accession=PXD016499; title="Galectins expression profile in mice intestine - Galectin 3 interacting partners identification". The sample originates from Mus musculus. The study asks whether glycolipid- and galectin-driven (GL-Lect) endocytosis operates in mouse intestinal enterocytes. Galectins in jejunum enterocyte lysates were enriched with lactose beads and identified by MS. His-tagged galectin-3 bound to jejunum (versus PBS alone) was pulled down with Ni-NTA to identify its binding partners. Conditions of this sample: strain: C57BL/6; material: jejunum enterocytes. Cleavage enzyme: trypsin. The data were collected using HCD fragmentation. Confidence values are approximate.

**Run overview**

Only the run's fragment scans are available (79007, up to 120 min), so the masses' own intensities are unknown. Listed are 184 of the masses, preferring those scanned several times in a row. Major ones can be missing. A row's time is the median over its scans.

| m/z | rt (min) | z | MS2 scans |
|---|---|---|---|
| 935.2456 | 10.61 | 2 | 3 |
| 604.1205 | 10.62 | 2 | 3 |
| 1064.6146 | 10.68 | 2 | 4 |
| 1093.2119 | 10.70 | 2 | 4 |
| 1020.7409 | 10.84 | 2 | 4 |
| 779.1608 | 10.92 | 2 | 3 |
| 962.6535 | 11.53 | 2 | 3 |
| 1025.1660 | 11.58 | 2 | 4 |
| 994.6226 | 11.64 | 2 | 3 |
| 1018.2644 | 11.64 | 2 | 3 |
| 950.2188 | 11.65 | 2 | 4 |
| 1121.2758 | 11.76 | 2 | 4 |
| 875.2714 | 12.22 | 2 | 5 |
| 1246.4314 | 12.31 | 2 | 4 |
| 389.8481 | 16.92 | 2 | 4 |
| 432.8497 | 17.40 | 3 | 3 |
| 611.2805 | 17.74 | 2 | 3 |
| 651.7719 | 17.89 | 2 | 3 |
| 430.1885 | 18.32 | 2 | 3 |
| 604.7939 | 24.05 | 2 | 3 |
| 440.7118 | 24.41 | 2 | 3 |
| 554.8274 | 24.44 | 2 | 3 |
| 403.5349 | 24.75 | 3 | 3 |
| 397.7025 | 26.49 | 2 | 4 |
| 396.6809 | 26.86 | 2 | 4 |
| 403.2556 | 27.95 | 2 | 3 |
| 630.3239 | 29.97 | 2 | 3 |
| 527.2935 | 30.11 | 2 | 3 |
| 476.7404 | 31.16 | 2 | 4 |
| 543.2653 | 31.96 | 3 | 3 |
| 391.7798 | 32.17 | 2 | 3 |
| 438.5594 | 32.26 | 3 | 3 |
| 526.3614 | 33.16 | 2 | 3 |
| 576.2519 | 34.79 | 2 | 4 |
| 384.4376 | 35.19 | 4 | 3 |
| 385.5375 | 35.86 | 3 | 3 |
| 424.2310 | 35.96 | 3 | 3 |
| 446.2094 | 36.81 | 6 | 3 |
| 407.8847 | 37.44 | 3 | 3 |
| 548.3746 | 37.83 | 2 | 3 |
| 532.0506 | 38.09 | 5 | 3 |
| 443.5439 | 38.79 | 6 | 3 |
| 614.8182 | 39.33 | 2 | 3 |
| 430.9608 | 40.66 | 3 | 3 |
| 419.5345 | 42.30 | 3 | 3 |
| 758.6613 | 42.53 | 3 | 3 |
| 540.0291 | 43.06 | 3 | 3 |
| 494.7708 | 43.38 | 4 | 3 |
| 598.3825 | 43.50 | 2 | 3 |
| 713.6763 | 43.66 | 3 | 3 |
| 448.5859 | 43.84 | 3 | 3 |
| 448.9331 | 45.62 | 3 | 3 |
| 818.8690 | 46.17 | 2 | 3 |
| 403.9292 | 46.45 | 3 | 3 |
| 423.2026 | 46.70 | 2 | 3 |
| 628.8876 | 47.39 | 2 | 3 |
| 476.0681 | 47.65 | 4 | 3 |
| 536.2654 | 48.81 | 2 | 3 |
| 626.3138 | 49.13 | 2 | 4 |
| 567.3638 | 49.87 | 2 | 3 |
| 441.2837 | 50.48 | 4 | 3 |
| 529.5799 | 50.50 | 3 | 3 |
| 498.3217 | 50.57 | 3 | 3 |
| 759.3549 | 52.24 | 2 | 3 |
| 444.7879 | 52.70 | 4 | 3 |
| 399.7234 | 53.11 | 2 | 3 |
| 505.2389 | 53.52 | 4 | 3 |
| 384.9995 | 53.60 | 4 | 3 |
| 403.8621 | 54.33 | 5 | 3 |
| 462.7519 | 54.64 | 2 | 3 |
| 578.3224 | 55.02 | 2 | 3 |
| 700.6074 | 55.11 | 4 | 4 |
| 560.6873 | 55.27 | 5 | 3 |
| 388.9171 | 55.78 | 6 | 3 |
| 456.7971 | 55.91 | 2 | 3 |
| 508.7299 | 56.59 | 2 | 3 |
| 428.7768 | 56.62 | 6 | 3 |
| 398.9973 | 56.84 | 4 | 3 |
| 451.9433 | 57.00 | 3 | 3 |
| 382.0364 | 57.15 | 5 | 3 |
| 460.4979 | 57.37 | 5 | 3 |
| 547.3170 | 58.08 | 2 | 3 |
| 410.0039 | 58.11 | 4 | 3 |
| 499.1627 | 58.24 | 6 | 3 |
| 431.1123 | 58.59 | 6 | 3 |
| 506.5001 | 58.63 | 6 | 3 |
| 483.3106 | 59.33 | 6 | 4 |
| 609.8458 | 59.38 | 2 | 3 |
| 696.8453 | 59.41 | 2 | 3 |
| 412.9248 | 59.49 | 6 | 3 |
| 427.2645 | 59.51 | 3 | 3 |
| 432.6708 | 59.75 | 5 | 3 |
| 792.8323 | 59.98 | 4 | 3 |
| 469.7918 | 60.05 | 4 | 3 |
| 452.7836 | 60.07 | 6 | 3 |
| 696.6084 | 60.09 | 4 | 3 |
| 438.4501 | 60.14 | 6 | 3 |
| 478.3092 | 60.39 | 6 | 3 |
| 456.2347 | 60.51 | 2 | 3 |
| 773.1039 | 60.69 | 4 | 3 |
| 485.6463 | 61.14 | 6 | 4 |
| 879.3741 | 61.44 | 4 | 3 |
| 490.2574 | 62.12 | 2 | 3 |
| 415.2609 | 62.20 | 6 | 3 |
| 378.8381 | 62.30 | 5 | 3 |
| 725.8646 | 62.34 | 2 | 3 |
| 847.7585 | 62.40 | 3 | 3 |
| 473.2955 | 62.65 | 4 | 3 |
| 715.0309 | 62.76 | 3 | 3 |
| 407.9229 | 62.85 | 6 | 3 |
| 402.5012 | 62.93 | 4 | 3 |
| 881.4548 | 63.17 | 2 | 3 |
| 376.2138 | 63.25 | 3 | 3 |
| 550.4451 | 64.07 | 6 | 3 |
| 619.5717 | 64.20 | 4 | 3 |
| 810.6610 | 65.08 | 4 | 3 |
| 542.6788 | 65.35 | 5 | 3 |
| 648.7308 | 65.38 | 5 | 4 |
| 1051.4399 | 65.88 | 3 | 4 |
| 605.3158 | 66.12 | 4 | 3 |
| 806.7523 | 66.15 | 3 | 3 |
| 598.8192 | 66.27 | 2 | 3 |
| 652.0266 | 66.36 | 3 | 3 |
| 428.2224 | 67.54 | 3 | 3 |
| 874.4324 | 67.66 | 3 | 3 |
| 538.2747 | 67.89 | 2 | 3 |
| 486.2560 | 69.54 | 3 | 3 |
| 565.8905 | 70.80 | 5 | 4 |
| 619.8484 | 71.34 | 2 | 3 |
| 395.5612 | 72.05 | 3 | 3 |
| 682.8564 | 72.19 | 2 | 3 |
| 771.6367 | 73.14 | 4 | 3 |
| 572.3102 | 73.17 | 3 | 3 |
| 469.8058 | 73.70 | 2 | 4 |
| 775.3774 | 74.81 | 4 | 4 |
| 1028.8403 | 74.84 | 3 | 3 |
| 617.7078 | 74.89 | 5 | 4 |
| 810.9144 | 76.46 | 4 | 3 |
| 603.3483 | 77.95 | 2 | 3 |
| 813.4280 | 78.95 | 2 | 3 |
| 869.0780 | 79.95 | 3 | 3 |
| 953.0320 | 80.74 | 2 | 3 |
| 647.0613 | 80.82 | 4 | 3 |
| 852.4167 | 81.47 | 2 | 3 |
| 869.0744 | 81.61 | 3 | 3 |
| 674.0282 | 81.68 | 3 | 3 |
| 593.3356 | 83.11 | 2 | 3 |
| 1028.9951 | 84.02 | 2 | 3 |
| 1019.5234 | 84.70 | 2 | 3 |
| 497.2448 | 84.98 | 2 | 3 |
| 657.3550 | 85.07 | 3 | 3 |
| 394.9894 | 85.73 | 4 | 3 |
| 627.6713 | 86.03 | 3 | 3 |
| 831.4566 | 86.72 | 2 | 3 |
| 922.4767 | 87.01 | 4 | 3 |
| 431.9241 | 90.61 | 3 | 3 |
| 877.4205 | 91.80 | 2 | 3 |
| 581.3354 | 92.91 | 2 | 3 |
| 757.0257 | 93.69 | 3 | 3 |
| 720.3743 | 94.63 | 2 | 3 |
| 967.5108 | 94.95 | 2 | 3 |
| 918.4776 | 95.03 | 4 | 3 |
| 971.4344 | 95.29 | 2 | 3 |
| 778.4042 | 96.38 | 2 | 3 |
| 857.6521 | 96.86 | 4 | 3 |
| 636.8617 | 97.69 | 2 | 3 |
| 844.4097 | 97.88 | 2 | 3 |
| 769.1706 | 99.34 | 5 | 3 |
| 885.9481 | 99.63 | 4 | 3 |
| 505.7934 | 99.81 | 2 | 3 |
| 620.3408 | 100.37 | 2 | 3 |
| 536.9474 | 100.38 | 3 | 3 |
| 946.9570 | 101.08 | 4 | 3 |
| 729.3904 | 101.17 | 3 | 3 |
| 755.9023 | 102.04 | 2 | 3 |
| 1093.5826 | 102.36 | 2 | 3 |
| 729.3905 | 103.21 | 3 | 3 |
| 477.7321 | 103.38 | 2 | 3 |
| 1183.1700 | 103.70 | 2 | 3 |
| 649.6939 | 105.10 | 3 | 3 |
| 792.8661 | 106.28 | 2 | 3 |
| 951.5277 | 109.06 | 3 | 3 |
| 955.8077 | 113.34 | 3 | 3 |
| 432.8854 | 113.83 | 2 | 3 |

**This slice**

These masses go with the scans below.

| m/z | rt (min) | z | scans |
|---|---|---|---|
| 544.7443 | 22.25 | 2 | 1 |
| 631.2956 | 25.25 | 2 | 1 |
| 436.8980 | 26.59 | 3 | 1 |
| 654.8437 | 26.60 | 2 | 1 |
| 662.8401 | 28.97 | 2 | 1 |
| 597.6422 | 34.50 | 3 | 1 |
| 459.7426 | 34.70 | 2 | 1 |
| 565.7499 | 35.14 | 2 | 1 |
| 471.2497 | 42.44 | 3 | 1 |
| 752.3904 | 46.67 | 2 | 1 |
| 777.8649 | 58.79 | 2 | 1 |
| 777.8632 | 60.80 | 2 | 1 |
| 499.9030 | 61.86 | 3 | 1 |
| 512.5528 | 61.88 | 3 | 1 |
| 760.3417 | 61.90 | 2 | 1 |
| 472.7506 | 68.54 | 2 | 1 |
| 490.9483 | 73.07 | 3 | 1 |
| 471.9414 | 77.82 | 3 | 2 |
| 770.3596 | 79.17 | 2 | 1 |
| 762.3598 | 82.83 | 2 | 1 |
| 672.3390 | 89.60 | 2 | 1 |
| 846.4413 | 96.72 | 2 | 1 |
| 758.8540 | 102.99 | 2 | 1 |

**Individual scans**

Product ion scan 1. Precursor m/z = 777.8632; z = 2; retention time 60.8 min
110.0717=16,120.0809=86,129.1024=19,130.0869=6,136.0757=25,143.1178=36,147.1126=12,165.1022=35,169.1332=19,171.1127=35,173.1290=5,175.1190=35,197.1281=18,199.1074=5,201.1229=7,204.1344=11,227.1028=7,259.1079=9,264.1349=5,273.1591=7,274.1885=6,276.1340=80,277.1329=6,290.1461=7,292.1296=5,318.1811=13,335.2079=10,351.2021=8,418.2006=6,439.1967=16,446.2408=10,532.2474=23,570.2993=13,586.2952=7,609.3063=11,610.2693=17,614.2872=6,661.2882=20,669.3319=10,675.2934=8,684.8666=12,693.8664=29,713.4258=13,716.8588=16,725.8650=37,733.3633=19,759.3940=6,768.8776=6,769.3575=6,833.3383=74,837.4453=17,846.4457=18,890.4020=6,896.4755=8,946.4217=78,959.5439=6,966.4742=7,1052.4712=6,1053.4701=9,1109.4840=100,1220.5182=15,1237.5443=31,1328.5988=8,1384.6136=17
Peak labels: 120.0809 = immonium F, 136.0757 = immonium Y, 143.1178 = a2+, 171.1127 = b2+, 175.1190 = y1+, 264.1349 = internal-QY-CO, 276.1340 = internal-FQ, 290.1461 = y2+, 292.1296 = internal-QY, 318.1811 = b3+, 418.2006 = y3+, 439.1967 = internal-FQY, 446.2408 = b4+, 532.2474 = y4+, 609.3063 = b5+, 610.2693 = y9-H2O++, 661.2882 = y5+, 833.3383 = y6+, 946.4217 = y7+, 1109.4840 = y8+, 1220.5182 = y9-NH3+, 1237.5443 = y9+, 1384.6136 = y10+
Interpretation: AVFQYID(cam)ENQDR (likely, 75%)

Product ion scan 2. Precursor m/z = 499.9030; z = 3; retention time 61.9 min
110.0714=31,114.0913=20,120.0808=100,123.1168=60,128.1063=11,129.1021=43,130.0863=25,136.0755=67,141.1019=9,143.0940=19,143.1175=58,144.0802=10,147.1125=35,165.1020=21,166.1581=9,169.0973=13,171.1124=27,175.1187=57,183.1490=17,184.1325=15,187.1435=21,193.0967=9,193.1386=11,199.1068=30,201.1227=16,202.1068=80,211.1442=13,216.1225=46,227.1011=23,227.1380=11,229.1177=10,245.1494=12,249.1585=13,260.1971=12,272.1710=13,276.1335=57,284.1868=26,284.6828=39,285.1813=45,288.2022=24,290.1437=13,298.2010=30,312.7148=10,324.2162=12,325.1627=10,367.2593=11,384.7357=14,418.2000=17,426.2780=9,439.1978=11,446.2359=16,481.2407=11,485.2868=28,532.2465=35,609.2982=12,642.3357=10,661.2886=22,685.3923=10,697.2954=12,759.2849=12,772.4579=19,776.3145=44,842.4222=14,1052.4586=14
Peak labels: 120.0808 = immonium F, 136.0755 = immonium Y, 143.1175 = a2+, 171.1124 = b2+, 175.1187 = y1+, 290.1437 = y2+, 418.2000 = y3+, 439.1978 = internal-FQY, 446.2359 = b4+, 532.2465 = y4+, 609.2982 = b5+, 661.2886 = y5+, 759.2849 = y6-NH3+, 776.3145 = y6+, 1052.4586 = y8+
Interpretation: AVFQYIDENQDR (confident, 99%)

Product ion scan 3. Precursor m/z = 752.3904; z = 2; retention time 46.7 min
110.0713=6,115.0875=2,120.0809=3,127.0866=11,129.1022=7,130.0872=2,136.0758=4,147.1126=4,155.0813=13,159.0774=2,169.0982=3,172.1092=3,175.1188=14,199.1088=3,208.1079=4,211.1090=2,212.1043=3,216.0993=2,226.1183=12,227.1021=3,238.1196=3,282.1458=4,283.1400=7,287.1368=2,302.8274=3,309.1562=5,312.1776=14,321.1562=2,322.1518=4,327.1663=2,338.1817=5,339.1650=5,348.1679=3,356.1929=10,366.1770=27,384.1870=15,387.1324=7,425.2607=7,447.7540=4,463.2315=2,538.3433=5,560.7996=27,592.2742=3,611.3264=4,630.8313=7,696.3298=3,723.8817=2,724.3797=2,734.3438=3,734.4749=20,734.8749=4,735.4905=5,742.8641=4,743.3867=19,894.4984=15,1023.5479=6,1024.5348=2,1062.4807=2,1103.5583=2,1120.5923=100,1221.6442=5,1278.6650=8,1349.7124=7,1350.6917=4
Peak labels: 110.0713 = immonium H, 127.0866 = a2+, 155.0813 = b2+, 159.0774 = internal-GT, 169.0982 = internal-PA, 175.1188 = y1+, 199.1088 = internal-TP, 208.1079 = b3-H2O+, 226.1183 = b3+, 227.1021 = internal-PE, 283.1400 = b4+, 312.1776 = y2+, 327.1663 = internal-PAGT, 356.1929 = a5+, 366.1770 = b5-H2O+, 384.1870 = b5+, 387.1324 = internal-PEC(cam), 425.2607 = y3+, 447.7540 = y7++, 463.2315 = b6-H2O+, 538.3433 = y4+, 560.7996 = y9++, 592.2742 = b7-H2O+, 611.3264 = y10++, 630.8313 = y11-H2O++, 723.8817 = y13++, 724.3797 = y13++ isotope, 734.4749 = y6+, 743.3867 = parent-H2O++, 894.4984 = y7+, 1023.5479 = y8+, 1103.5583 = y9-NH3+, 1120.5923 = y9+, 1221.6442 = y10+, 1278.6650 = y11+, 1349.7124 = y12+
Interpretation: GPAGTPEC(cam)PVLIHR (confident, 99%)

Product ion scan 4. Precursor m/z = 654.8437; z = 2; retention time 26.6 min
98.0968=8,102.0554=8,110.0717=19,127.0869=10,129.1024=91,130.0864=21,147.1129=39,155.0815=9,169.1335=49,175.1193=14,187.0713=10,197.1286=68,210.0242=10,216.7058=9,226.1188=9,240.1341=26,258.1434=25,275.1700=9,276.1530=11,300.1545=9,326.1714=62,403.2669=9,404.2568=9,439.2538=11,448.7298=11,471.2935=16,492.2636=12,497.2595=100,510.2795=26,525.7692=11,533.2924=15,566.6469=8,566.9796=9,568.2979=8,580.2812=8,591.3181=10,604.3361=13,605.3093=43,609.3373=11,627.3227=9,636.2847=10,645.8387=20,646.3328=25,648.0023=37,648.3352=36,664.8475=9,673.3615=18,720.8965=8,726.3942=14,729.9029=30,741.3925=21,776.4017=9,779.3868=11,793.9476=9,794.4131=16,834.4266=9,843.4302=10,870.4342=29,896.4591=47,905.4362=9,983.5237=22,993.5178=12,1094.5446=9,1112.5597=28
Peak labels: 98.0968 = a1+, 102.0554 = immonium E, 110.0717 = immonium H, 129.1024 = y1-H2O+, 130.0864 = y1-NH3+, 147.1129 = y1+, 169.1335 = a2+, 197.1286 = b2+, 258.1434 = y2-H2O+, 276.1530 = y2+, 326.1714 = b3+, 404.2568 = y3+, 439.2538 = b4+, 492.2636 = y8++, 533.2924 = y4+, 568.2979 = b5+, 604.3361 = y5+, 645.8387 = parent-H2O++, 646.3328 = parent-NH3++, 741.3925 = y6+, 776.4017 = b7+, 870.4342 = y7+, 905.4362 = b8+, 983.5237 = y8+, 1094.5446 = y9-H2O+, 1112.5597 = y9+
Interpretation: (+26)-VAEIEHAEKEK (possible, 45%)

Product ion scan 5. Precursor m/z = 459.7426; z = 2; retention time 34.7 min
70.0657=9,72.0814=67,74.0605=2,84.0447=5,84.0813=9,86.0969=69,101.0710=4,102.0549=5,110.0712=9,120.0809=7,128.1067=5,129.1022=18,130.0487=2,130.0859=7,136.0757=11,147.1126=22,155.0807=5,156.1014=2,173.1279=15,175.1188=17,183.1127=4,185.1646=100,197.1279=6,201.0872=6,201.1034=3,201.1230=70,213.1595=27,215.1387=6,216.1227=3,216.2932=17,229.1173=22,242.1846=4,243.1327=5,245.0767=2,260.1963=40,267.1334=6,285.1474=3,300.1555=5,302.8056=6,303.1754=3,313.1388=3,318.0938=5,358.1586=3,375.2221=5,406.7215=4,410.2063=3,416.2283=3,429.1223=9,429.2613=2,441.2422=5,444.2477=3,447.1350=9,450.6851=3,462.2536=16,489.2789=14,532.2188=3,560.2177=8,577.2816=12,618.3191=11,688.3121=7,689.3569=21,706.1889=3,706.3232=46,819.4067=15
Peak labels: 72.0814 = immonium V, 84.0447 = immonium E-H2O, 84.0813 = immonium K-NH3, 86.0969 = immonium L/I, 102.0549 = immonium E, 129.1022 = y1-H2O+, 130.0859 = y1-NH3+, 147.1126 = y1+, 185.1646 = a2+, 201.1230 = internal-DL-CO, 213.1595 = b2+, 215.1387 = internal-LE-CO, 229.1173 = internal-DL, 242.1846 = y2-H2O+, 243.1327 = internal-LE, 245.0767 = internal-ED, 260.1963 = y2+, 318.0938 = internal-DSD, 358.1586 = internal-LED, 375.2221 = y3+, 410.2063 = y7++, 444.2477 = y4-H2O+, 447.1350 = internal-EDSD, 462.2536 = y4+, 577.2816 = y5+, 688.3121 = y6-H2O+, 706.3232 = y6+, 819.4067 = y7+
Interpretation: VLEDSDLK (confident, 99%)

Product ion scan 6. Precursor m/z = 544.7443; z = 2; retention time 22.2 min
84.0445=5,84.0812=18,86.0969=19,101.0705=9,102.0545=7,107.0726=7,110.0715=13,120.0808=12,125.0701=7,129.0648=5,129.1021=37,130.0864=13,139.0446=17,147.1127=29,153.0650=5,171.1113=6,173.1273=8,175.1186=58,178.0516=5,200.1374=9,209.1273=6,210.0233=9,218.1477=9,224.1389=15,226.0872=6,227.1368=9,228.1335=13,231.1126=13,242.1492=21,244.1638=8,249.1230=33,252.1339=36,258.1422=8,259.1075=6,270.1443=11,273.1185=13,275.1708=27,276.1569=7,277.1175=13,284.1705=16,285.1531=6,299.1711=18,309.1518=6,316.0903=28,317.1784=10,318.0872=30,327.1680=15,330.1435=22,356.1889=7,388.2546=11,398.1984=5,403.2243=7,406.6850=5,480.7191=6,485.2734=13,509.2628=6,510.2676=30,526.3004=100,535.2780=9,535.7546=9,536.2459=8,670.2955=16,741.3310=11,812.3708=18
Peak labels: 84.0445 = immonium E-H2O, 84.0812 = immonium K-NH3, 102.0545 = a1+, 110.0715 = immonium H, 120.0808 = immonium F, 129.1021 = y1-H2O+, 130.0864 = y1-NH3+, 147.1127 = y1+, 249.1230 = a2+, 259.1075 = b2-H2O+, 277.1175 = b2+, 284.1705 = y2+, 330.1435 = b3-H2O+, 406.6850 = y7++, 510.2676 = y4+, 670.2955 = y5+, 741.3310 = y6+, 812.3708 = y7+
Interpretation: EFAAC(cam)PEHK (confident, 99%)

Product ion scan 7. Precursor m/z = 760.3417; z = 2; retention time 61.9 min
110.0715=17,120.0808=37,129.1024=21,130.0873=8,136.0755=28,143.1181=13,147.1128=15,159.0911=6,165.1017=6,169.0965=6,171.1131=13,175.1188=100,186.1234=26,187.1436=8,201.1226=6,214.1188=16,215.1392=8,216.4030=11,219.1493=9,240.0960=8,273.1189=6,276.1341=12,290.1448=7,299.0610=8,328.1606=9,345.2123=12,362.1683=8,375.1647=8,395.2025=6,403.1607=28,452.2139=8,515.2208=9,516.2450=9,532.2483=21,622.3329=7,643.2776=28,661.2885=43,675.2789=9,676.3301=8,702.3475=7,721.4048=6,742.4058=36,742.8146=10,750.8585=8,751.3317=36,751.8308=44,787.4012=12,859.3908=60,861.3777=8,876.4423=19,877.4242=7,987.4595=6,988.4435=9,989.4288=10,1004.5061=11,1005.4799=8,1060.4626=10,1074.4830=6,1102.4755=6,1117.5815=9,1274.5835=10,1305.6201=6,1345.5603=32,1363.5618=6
Relative to scan 2, this peptide measures about 21.98 Da heavier. Shared peaks include that scan's b2+, y1+, y2+, y4+ and y5+.
Peak labels: 120.0808 = immonium F, 136.0755 = immonium Y, 143.1181 = a2+, 171.1131 = b2+, 175.1188 = y1+, 273.1189 = y2-NH3+, 276.1341 = internal-FQ, 290.1448 = y2+, 515.2208 = y4-NH3+, 532.2483 = y4+, 643.2776 = y5-H2O+, 661.2885 = y5+, 675.2789 = y10++, 751.3317 = parent-H2O++, 751.8308 = parent-NH3++, 859.3908 = b7+, 988.4435 = b8+, 1074.4830 = a9+, 1102.4755 = b9+, 1345.5603 = b11+
Interpretation: AVFQYIDENQDR + a sodium ion in place of a proton (+21.982 Da) (site open) (probable, 90%)

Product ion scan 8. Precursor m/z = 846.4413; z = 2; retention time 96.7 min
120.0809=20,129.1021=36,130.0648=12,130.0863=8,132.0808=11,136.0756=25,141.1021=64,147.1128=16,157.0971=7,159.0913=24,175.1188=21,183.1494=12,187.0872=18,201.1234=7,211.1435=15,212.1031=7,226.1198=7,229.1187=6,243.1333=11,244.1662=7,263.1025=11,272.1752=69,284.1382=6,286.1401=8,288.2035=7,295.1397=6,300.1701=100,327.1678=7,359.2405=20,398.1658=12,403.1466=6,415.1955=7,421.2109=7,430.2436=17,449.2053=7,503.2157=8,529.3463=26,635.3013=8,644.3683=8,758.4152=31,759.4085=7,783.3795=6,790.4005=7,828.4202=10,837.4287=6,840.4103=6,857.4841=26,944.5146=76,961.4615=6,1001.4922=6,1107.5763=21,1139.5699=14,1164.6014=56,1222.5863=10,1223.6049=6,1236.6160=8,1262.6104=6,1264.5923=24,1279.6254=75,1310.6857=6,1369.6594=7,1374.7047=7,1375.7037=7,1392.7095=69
Peak labels: 136.0756 = immonium Y, 159.0913 = immonium W, 175.1188 = y1+, 201.1234 = internal-LD-CO, 229.1187 = internal-LD, 272.1752 = a2+, 286.1401 = internal-LDG, 288.2035 = y2+, 300.1701 = b2+, 359.2405 = y3+, 415.1955 = internal-WLD, 449.2053 = internal-LDGY, 529.3463 = y5+, 644.3683 = y6+, 758.4152 = y7+, 837.4287 = parent-H2O++, 857.4841 = y8+, 944.5146 = y9+, 1107.5763 = y10+, 1164.6014 = y11+, 1262.6104 = y12-NH3+, 1279.6254 = y12+, 1374.7047 = y13-H2O+, 1375.7037 = y13-H2O+ isotope, 1392.7095 = y13+
Interpretation: LWLDGYSVNDAVALR (confident, 99%)

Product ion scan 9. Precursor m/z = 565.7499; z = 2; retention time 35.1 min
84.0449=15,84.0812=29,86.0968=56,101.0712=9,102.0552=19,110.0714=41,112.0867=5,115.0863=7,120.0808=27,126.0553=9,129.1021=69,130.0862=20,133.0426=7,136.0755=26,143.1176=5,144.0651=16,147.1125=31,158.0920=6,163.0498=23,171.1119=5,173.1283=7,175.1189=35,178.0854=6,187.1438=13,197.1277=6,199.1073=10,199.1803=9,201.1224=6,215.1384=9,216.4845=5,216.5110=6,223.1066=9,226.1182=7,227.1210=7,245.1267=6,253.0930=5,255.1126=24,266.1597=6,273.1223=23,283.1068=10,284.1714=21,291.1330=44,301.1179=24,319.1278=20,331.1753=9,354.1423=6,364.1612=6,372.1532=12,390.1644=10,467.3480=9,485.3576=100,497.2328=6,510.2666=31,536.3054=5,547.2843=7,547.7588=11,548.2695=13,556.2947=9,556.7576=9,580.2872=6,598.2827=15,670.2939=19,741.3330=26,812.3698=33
Against scan 6, this peptide measures about 42.01 Da heavier. Shared peaks include scan 6's y1+, y2+, y4+, y5+, y6+ and y7+. Moved by the same mass: scan 6's b2+ to 319.1278.
Peak labels: 84.0449 = immonium E-H2O, 84.0812 = immonium K-NH3, 102.0552 = immonium E, 110.0714 = immonium H, 120.0808 = immonium F, 129.1021 = y1-H2O+, 130.0862 = y1-NH3+, 133.0426 = immonium C(cam), 144.0651 = a1+, 147.1125 = y1+, 266.1597 = y2-H2O+, 284.1714 = y2+, 291.1330 = a2+, 301.1179 = b2-H2O+, 319.1278 = b2+, 364.1612 = internal-PEH, 372.1532 = b3-H2O+, 390.1644 = b3+, 510.2666 = y4+, 670.2939 = y5+, 741.3330 = y6+, 812.3698 = y7+
Interpretation: (ac)-EFAAC(cam)PEHK (possible, 60%)

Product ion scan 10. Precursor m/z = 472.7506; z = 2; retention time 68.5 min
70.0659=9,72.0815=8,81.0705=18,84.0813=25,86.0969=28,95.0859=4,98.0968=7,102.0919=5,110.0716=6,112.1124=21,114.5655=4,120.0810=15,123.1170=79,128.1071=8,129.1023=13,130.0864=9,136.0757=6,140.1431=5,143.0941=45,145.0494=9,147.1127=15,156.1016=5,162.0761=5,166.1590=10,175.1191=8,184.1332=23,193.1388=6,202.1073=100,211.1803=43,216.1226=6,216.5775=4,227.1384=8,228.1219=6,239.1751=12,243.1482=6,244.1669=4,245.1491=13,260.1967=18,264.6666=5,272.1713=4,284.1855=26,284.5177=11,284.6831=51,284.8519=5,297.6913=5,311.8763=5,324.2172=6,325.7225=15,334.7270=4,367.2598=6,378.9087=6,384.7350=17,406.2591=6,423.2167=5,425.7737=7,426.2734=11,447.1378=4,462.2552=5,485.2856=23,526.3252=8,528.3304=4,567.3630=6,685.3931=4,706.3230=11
Compared with scan 5, this peptide measures about 26.02 Da heavier. Shared peaks include that scan's y1+, y2+, y4+ and y6+. Shifted by that mass: scan 5's b2+ to 239.1751.
Peak labels: 72.0815 = immonium V, 84.0813 = immonium K-NH3, 86.0969 = immonium L/I, 98.0968 = a1+, 129.1023 = y1-H2O+, 130.0864 = y1-NH3+, 147.1127 = y1+, 211.1803 = a2+, 239.1751 = b2+, 260.1967 = y2+, 462.2552 = y4+, 706.3230 = y6+
Interpretation: (+26)-VLEDSDLK (possible, 60%)

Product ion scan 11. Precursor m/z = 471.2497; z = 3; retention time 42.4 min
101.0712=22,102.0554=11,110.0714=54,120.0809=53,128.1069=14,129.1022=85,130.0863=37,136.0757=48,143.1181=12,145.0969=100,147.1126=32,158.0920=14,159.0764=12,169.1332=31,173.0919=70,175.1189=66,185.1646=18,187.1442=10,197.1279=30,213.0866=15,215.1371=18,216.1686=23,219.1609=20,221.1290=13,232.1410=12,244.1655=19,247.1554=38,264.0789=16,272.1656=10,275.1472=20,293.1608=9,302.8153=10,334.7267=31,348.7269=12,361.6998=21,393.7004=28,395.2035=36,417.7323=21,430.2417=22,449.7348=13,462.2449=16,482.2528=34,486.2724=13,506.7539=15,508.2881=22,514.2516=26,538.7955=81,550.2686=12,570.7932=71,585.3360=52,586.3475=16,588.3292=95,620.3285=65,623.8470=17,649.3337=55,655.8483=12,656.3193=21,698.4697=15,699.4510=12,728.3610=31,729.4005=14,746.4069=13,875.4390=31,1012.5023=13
Peak labels: 102.0554 = immonium E, 120.0809 = immonium F, 145.0969 = a2+, 158.0920 = y1-NH3+, 173.0919 = b2+, 175.1189 = y1+, 244.1655 = a3+, 417.7323 = y7-CH4SO++, 449.7348 = y7++, 482.2528 = y8-CH4SO++, 514.2516 = y8++, 538.7955 = y9-CH4SO++, 570.7932 = y9++, 588.3292 = y10-CH4SO++, 620.3285 = y10++, 623.8470 = y11-CH4SO++, 655.8483 = y11++
Interpretation: TAVLETM(ox)TAFRR (confident, 99%)

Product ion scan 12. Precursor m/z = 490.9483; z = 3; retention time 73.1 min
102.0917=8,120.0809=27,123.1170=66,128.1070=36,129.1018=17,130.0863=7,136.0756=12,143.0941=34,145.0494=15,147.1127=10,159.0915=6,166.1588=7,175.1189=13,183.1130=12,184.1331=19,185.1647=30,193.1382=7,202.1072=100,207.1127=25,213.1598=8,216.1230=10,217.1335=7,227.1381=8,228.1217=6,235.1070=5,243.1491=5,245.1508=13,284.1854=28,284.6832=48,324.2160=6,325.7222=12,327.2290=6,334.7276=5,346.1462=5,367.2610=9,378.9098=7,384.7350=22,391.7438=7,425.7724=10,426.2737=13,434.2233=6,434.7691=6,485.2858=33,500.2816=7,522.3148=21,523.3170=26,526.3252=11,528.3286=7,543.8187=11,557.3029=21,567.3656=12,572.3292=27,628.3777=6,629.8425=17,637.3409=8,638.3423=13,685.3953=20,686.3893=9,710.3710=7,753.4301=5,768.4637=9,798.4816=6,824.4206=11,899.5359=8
Peak labels: 120.0809 = immonium F, 175.1189 = y1+, 185.1647 = a2+, 213.1598 = b2+, 557.3029 = y4+, 572.3292 = y9++, 629.8425 = y10++, 685.3953 = y5+, 686.3893 = y11++, 798.4816 = y6+, 899.5359 = y7+
Interpretation: VLDPFTIKPLD(cam)R (likely, 65%); else VLDPFTIK(cam)PLDR (unlikely, 5%)
These differ only in where the modification sits.

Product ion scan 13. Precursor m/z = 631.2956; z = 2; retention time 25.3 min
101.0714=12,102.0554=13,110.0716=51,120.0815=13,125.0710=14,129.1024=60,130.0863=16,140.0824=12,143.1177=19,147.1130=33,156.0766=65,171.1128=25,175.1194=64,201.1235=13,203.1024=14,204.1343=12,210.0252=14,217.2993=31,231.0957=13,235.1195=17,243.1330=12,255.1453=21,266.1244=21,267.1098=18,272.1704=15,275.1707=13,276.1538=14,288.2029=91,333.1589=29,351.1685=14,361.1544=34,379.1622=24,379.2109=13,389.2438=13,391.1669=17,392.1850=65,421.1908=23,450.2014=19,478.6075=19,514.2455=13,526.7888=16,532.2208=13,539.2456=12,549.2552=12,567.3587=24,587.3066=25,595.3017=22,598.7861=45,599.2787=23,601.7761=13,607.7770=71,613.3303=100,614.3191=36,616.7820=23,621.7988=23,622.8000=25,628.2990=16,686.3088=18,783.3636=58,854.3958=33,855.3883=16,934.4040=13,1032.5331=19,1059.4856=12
Peak labels: none
Interpretation: not identified

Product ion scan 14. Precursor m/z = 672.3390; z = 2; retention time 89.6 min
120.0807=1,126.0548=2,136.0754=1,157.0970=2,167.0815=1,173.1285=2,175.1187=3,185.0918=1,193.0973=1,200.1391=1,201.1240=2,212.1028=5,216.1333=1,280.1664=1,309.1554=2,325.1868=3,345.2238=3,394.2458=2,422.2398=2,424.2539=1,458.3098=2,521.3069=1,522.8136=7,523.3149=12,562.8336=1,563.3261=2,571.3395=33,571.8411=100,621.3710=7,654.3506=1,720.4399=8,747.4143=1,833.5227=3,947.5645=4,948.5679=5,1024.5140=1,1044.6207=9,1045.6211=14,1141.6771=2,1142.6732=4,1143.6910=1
Peak labels: 120.0807 = immonium F, 136.0754 = immonium Y, 175.1187 = y1+, 193.0973 = a2+, 1024.5140 = y8+
Interpretation: GYVNFVNEVFR (possible, 60%)

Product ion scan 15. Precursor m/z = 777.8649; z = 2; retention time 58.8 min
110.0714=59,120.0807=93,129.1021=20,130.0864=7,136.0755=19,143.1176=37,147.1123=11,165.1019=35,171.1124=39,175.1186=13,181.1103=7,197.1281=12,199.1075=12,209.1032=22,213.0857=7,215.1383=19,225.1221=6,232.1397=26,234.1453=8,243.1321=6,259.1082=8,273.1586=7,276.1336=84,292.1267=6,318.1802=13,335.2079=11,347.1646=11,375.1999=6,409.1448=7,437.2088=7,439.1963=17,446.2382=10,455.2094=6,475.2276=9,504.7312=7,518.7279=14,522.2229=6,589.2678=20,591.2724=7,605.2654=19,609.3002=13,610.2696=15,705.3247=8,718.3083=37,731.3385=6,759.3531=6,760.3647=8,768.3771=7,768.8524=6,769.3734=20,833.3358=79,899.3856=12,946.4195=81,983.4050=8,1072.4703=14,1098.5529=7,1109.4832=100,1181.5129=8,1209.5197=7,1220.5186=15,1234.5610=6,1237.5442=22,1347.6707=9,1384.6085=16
Compared with scan 2, this peptide measures about 57.03 Da heavier. Recurring here: scan 2's b2+, b4+, b5+ and y1+. Shifted by that mass: scan 2's y2+ to 347.1646, y3+ to 475.2276, y4+ to 589.2678, y5+ to 718.3083, y6+ to 833.3358.
Peak labels: 120.0807 = immonium F, 136.0755 = immonium Y, 143.1176 = a2+, 171.1124 = b2+, 175.1186 = y1+, 276.1336 = internal-FQ, 292.1267 = internal-QY, 318.1802 = b3+, 347.1646 = y2+, 375.1999 = internal-VFQ, 439.1963 = internal-FQY, 446.2382 = b4+, 475.2276 = y3+, 589.2678 = y4+, 609.3002 = b5+, 610.2696 = y9-H2O++, 718.3083 = y5+, 768.8524 = parent-H2O++, 833.3358 = y6+, 946.4195 = y7+, 1109.4832 = y8+, 1220.5186 = y9-NH3+, 1237.5442 = y9+, 1384.6085 = y10+
Interpretation: AVFQYIDENQD(cam)R (likely, 75%)

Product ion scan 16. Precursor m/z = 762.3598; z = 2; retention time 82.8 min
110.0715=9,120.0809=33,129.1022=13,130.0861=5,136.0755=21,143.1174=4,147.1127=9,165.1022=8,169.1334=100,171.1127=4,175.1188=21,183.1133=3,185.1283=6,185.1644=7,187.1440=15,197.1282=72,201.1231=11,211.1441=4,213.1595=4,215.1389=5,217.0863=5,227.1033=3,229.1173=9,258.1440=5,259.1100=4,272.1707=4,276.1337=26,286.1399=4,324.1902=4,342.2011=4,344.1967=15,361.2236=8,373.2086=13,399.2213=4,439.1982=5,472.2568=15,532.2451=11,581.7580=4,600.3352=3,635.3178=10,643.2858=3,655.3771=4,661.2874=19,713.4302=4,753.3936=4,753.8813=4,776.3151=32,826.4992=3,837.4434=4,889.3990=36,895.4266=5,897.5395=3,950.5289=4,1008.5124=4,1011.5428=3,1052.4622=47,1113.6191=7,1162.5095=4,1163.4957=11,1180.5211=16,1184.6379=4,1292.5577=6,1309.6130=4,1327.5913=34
Against scan 2, this peptide measures about 26.02 Da heavier. The peaks in common include scan 2's y1+, y4+, y5+, y6+ and y8+. Moved by the same mass: that scan's b2+ to 197.1282, b4+ to 472.2568, b5+ to 635.3178.
Peak labels: 120.0809 = immonium F, 136.0755 = immonium Y, 169.1334 = a2+, 175.1188 = y1+, 197.1282 = b2+, 201.1231 = internal-ID-CO, 229.1173 = internal-ID, 276.1337 = internal-FQ, 344.1967 = b3+, 439.1982 = internal-FQY, 472.2568 = b4+, 532.2451 = y4+, 581.7580 = y9-H2O++, 635.3178 = b5+, 661.2874 = y5+, 776.3151 = y6+, 889.3990 = y7+, 1052.4622 = y8+, 1162.5095 = y9-H2O+, 1163.4957 = y9-NH3+, 1180.5211 = y9+, 1327.5913 = y10+
Interpretation: (+26)-AVFQYIDENQDR (probable, 85%)

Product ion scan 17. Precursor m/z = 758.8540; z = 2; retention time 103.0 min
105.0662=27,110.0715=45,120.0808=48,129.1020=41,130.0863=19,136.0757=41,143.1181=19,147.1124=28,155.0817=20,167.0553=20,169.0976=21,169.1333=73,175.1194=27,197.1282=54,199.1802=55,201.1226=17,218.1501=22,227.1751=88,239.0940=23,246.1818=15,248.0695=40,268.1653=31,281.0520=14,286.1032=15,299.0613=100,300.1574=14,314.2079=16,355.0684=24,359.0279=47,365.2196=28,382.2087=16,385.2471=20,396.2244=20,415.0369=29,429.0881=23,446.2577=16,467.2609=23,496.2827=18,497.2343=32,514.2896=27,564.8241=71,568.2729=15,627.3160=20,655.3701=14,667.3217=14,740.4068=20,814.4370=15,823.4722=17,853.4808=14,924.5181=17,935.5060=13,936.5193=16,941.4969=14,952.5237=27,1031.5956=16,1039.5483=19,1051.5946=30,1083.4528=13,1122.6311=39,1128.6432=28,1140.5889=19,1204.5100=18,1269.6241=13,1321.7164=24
Peak labels: 120.0808 = immonium F, 129.1020 = y1-H2O+, 130.0863 = y1-NH3+, 147.1124 = y1+, 201.1226 = y2-NH3+, 218.1501 = y2+, 248.0695 = b2+, 365.2196 = y3+, 627.3160 = y5+, 740.4068 = y6+, 853.4808 = y7+, 924.5181 = y8+, 1039.5483 = y9+, 1140.5889 = y10+, 1269.6241 = y11+
Interpretation: SC(cam)ETDALIN(deam)FFAK (probable, 95%)

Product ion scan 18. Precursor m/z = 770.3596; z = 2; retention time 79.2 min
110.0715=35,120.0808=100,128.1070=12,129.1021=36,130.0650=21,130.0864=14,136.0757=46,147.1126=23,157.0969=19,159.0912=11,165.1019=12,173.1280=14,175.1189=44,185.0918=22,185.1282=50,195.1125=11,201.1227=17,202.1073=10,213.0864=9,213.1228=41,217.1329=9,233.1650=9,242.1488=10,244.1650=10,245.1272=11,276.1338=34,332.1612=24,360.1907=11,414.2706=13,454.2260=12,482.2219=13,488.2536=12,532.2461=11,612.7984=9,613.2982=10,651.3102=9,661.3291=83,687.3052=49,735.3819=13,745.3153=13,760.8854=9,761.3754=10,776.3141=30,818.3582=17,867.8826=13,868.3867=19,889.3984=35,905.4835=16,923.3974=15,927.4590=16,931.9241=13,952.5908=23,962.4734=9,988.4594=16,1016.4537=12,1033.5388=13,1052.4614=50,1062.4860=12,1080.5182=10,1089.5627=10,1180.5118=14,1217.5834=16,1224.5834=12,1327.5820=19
Compared with scan 2, this peptide measures about 42.02 Da heavier. Recurring here: that scan's y1+, y4+, y6+ and y8+. Moved by the same mass: that scan's b2+ to 213.1228, b4+ to 488.2536, b5+ to 651.3102.
Peak labels: 120.0808 = immonium F, 136.0757 = immonium Y, 175.1189 = y1+, 185.1282 = a2+, 195.1125 = b2-H2O+, 213.1228 = b2+, 360.1907 = b3+, 488.2536 = b4+, 532.2461 = y4+, 651.3102 = b5+, 776.3141 = y6+, 889.3984 = y7+, 1052.4614 = y8+, 1180.5118 = y9+, 1327.5820 = y10+
Interpretation: (ac)-AVFQYIDENQDR (likely, 80%)

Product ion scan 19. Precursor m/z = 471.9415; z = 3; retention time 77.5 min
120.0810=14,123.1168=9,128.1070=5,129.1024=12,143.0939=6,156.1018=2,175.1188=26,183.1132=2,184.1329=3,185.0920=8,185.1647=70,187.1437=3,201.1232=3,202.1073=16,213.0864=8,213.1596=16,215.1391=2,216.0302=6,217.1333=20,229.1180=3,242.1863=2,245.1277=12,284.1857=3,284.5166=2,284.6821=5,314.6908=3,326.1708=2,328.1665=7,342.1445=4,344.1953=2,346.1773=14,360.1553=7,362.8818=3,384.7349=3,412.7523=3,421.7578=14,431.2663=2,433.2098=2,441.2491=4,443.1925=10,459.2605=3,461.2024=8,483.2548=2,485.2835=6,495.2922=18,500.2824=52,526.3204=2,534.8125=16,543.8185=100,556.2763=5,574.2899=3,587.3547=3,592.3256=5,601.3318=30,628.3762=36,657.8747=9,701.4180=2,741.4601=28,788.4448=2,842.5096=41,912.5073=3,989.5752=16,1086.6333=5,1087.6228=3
Peak labels: 120.0810 = immonium F, 175.1188 = y1+, 185.0920 = internal-DP-CO, 185.1647 = a2+, 187.1437 = internal-TI-CO, 201.1232 = internal-LD-CO, 213.0864 = internal-DP, 213.1596 = b2+, 215.1391 = internal-TI, 217.1333 = internal-PF-CO, 229.1180 = internal-LD, 242.1863 = internal-IK, 245.1277 = internal-PF, 314.6908 = y5++, 326.1708 = internal-LDP, 328.1665 = internal-PFT-H2O, 346.1773 = internal-PFT, 360.1553 = internal-DPF, 362.8818 = y9+++, 412.7523 = y7-H2O++, 421.7578 = y7++, 459.2605 = internal-PFTI, 461.2024 = internal-DPFT, 483.2548 = y4-NH3+, 495.2922 = y8++, 500.2824 = y4+, 534.8125 = y9-H2O++, 543.8185 = y9++, 587.3547 = internal-PFTIK, 592.3256 = y10-H2O++, 601.3318 = y10++, 628.3762 = y5+, 657.8747 = y11++, 741.4601 = y6+, 842.5096 = y7+, 989.5752 = y8+, 1086.6333 = y9+
Interpretation: VLDPFTIKPLDR (confident, 99%)

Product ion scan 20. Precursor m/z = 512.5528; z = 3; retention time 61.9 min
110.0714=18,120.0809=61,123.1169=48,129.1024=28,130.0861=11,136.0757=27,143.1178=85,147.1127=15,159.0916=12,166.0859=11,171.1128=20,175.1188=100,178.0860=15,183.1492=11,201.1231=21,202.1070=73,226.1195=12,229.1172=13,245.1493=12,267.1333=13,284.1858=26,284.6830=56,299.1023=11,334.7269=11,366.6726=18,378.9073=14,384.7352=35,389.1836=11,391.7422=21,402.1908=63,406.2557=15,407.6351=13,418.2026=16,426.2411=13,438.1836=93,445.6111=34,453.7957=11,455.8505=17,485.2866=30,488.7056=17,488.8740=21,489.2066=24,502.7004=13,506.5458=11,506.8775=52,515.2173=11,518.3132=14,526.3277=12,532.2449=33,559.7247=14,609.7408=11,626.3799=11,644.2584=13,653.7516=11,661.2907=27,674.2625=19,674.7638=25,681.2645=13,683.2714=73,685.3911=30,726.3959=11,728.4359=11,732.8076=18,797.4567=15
Against scan 2, the neutral mass is about 37.95 Da heavier. The peaks in common include that scan's b2+, y1+, y3+, y4+ and y5+.
Peak labels: 120.0809 = immonium F, 136.0757 = immonium Y, 143.1178 = a2+, 171.1128 = b2+, 175.1188 = y1+, 407.6351 = y6++, 418.2026 = y3+, 455.8505 = y10+++, 488.8740 = y11+++, 489.2066 = y11+++ isotope, 506.5458 = parent-H2O+++, 506.8775 = parent-NH3+++, 515.2173 = y4-NH3+, 532.2449 = y4+, 609.7408 = y9++, 644.2584 = y5-NH3+, 661.2907 = y5+, 674.2625 = y10-H2O++, 674.7638 = y10-NH3++, 683.2714 = y10++, 732.8076 = y11++
Interpretation: AVFQYIDENQDR with a calcium ion in place of two protons (+37.947 Da); the site is not settled (probable, 90%)

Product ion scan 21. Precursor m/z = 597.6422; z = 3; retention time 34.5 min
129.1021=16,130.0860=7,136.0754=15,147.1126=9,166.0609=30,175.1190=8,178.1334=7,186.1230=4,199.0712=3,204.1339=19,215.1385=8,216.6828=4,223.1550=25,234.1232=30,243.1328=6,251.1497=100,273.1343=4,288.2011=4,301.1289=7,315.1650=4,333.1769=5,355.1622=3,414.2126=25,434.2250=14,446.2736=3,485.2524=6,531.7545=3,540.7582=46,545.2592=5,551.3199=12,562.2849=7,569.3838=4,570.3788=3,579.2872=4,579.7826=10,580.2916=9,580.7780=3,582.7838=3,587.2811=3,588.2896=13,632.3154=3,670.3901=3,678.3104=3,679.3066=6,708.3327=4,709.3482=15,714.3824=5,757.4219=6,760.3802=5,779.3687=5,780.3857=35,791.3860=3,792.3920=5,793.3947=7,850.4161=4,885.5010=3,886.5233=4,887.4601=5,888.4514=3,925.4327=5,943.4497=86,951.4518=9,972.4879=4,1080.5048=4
Peak labels: none
Interpretation: unidentified

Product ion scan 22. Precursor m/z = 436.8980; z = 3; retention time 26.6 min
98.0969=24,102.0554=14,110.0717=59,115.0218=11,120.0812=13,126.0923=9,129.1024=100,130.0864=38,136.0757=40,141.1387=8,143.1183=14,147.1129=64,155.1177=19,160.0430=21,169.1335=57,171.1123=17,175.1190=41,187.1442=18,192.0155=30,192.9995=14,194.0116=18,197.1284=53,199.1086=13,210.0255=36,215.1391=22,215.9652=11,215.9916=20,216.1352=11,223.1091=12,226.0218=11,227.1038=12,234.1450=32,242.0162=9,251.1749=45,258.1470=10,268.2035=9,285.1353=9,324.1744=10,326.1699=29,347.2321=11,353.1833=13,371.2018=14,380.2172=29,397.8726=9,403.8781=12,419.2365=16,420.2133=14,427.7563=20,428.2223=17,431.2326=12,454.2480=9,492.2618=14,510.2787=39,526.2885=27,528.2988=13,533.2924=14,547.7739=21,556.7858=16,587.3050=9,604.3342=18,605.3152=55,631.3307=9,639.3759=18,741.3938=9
Peak labels: 98.0969 = a1+, 102.0554 = immonium E, 110.0717 = immonium H, 126.0923 = b1+, 129.1024 = y1-H2O+, 130.0864 = y1-NH3+, 147.1129 = y1+, 169.1335 = a2+, 197.1284 = b2+, 258.1470 = y2-H2O+, 326.1699 = b3+, 353.1833 = b6++, 371.2018 = y6++, 492.2618 = y8++, 533.2924 = y4+, 547.7739 = y9-H2O++, 556.7858 = y9++, 587.3050 = y5-NH3+, 604.3342 = y5+, 741.3938 = y6+
Interpretation: (+26)-VAEIEHAEKEK (possible, 55%)

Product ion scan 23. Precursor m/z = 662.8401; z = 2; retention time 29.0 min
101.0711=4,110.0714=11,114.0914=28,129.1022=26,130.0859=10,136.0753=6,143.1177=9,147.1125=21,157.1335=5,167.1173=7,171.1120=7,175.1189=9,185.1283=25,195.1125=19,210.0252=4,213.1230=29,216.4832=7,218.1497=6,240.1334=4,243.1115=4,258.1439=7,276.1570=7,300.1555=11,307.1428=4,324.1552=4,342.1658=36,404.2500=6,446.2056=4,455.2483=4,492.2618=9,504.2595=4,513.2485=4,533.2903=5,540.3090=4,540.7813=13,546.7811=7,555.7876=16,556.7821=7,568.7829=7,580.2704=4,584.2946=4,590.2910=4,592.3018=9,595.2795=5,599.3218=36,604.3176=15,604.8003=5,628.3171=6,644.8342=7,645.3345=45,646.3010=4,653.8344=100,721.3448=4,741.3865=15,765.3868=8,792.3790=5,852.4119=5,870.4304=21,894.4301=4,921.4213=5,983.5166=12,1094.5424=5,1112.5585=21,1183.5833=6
Peak labels: 110.0714 = immonium H, 114.0914 = a1+, 129.1022 = y1-H2O+, 130.0859 = y1-NH3+, 147.1125 = y1+, 185.1283 = a2+, 195.1125 = b2-H2O+, 213.1230 = b2+, 258.1439 = y2-H2O+, 276.1570 = y2+, 324.1552 = b3-H2O+, 342.1658 = b3+, 404.2500 = y3+, 455.2483 = b4+, 492.2618 = y8++, 533.2903 = y4+, 556.7821 = y9++, 584.2946 = b5+, 592.3018 = y10++, 653.8344 = parent-H2O++, 721.3448 = b6+, 741.3865 = y6+, 792.3790 = b7+, 852.4119 = y7-H2O+, 870.4304 = y7+, 921.4213 = b8+, 983.5166 = y8+, 1094.5424 = y9-H2O+, 1112.5585 = y9+, 1183.5833 = y10+
Interpretation: (ac)-VAEIEHAEKEK (likely, 80%)

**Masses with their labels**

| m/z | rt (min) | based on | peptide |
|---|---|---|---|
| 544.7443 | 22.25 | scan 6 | EFAAC(cam)PEHK |
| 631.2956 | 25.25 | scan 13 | not assigned |
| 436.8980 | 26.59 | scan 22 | (+26)-VAEIEHAEKEK (uncertain) |
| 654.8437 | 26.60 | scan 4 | (+26)-VAEIEHAEKEK (only a guess) |
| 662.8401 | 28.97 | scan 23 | (ac)-VAEIEHAEKEK (uncertain) |
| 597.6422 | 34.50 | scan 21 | not assigned |
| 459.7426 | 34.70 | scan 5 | VLEDSDLK |
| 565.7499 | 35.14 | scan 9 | (ac)-EFAAC(cam)PEHK (uncertain) |
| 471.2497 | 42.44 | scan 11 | TAVLETM(ox)TAFRR |
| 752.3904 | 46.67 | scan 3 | GPAGTPEC(cam)PVLIHR |
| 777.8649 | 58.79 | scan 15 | AVFQYIDENQD(cam)R (uncertain) |
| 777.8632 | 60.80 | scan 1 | AVFQYID(cam)ENQDR (uncertain) |
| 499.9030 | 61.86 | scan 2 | AVFQYIDENQDR |
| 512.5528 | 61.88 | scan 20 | AVFQYIDENQDR with a calcium ion in place of two protons (+37.947 Da); the site is not settled |
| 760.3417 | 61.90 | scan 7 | AVFQYIDENQDR plus a sodium ion in place of a proton (+21.982 Da), site not determined |
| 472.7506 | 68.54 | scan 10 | (+26)-VLEDSDLK (uncertain) |
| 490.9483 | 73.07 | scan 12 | VLDPFTIKPLD(cam)R (uncertain) |
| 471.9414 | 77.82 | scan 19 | VLDPFTIKPLDR |
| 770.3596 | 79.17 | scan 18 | (ac)-AVFQYIDENQDR (uncertain) |
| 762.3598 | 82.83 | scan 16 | (+26)-AVFQYIDENQDR |
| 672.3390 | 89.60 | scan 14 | GYVNFVNEVFR (uncertain) |
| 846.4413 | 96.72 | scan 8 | LWLDGYSVNDAVALR |
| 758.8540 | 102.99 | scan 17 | SC(cam)ETDALIN(deam)FFAK |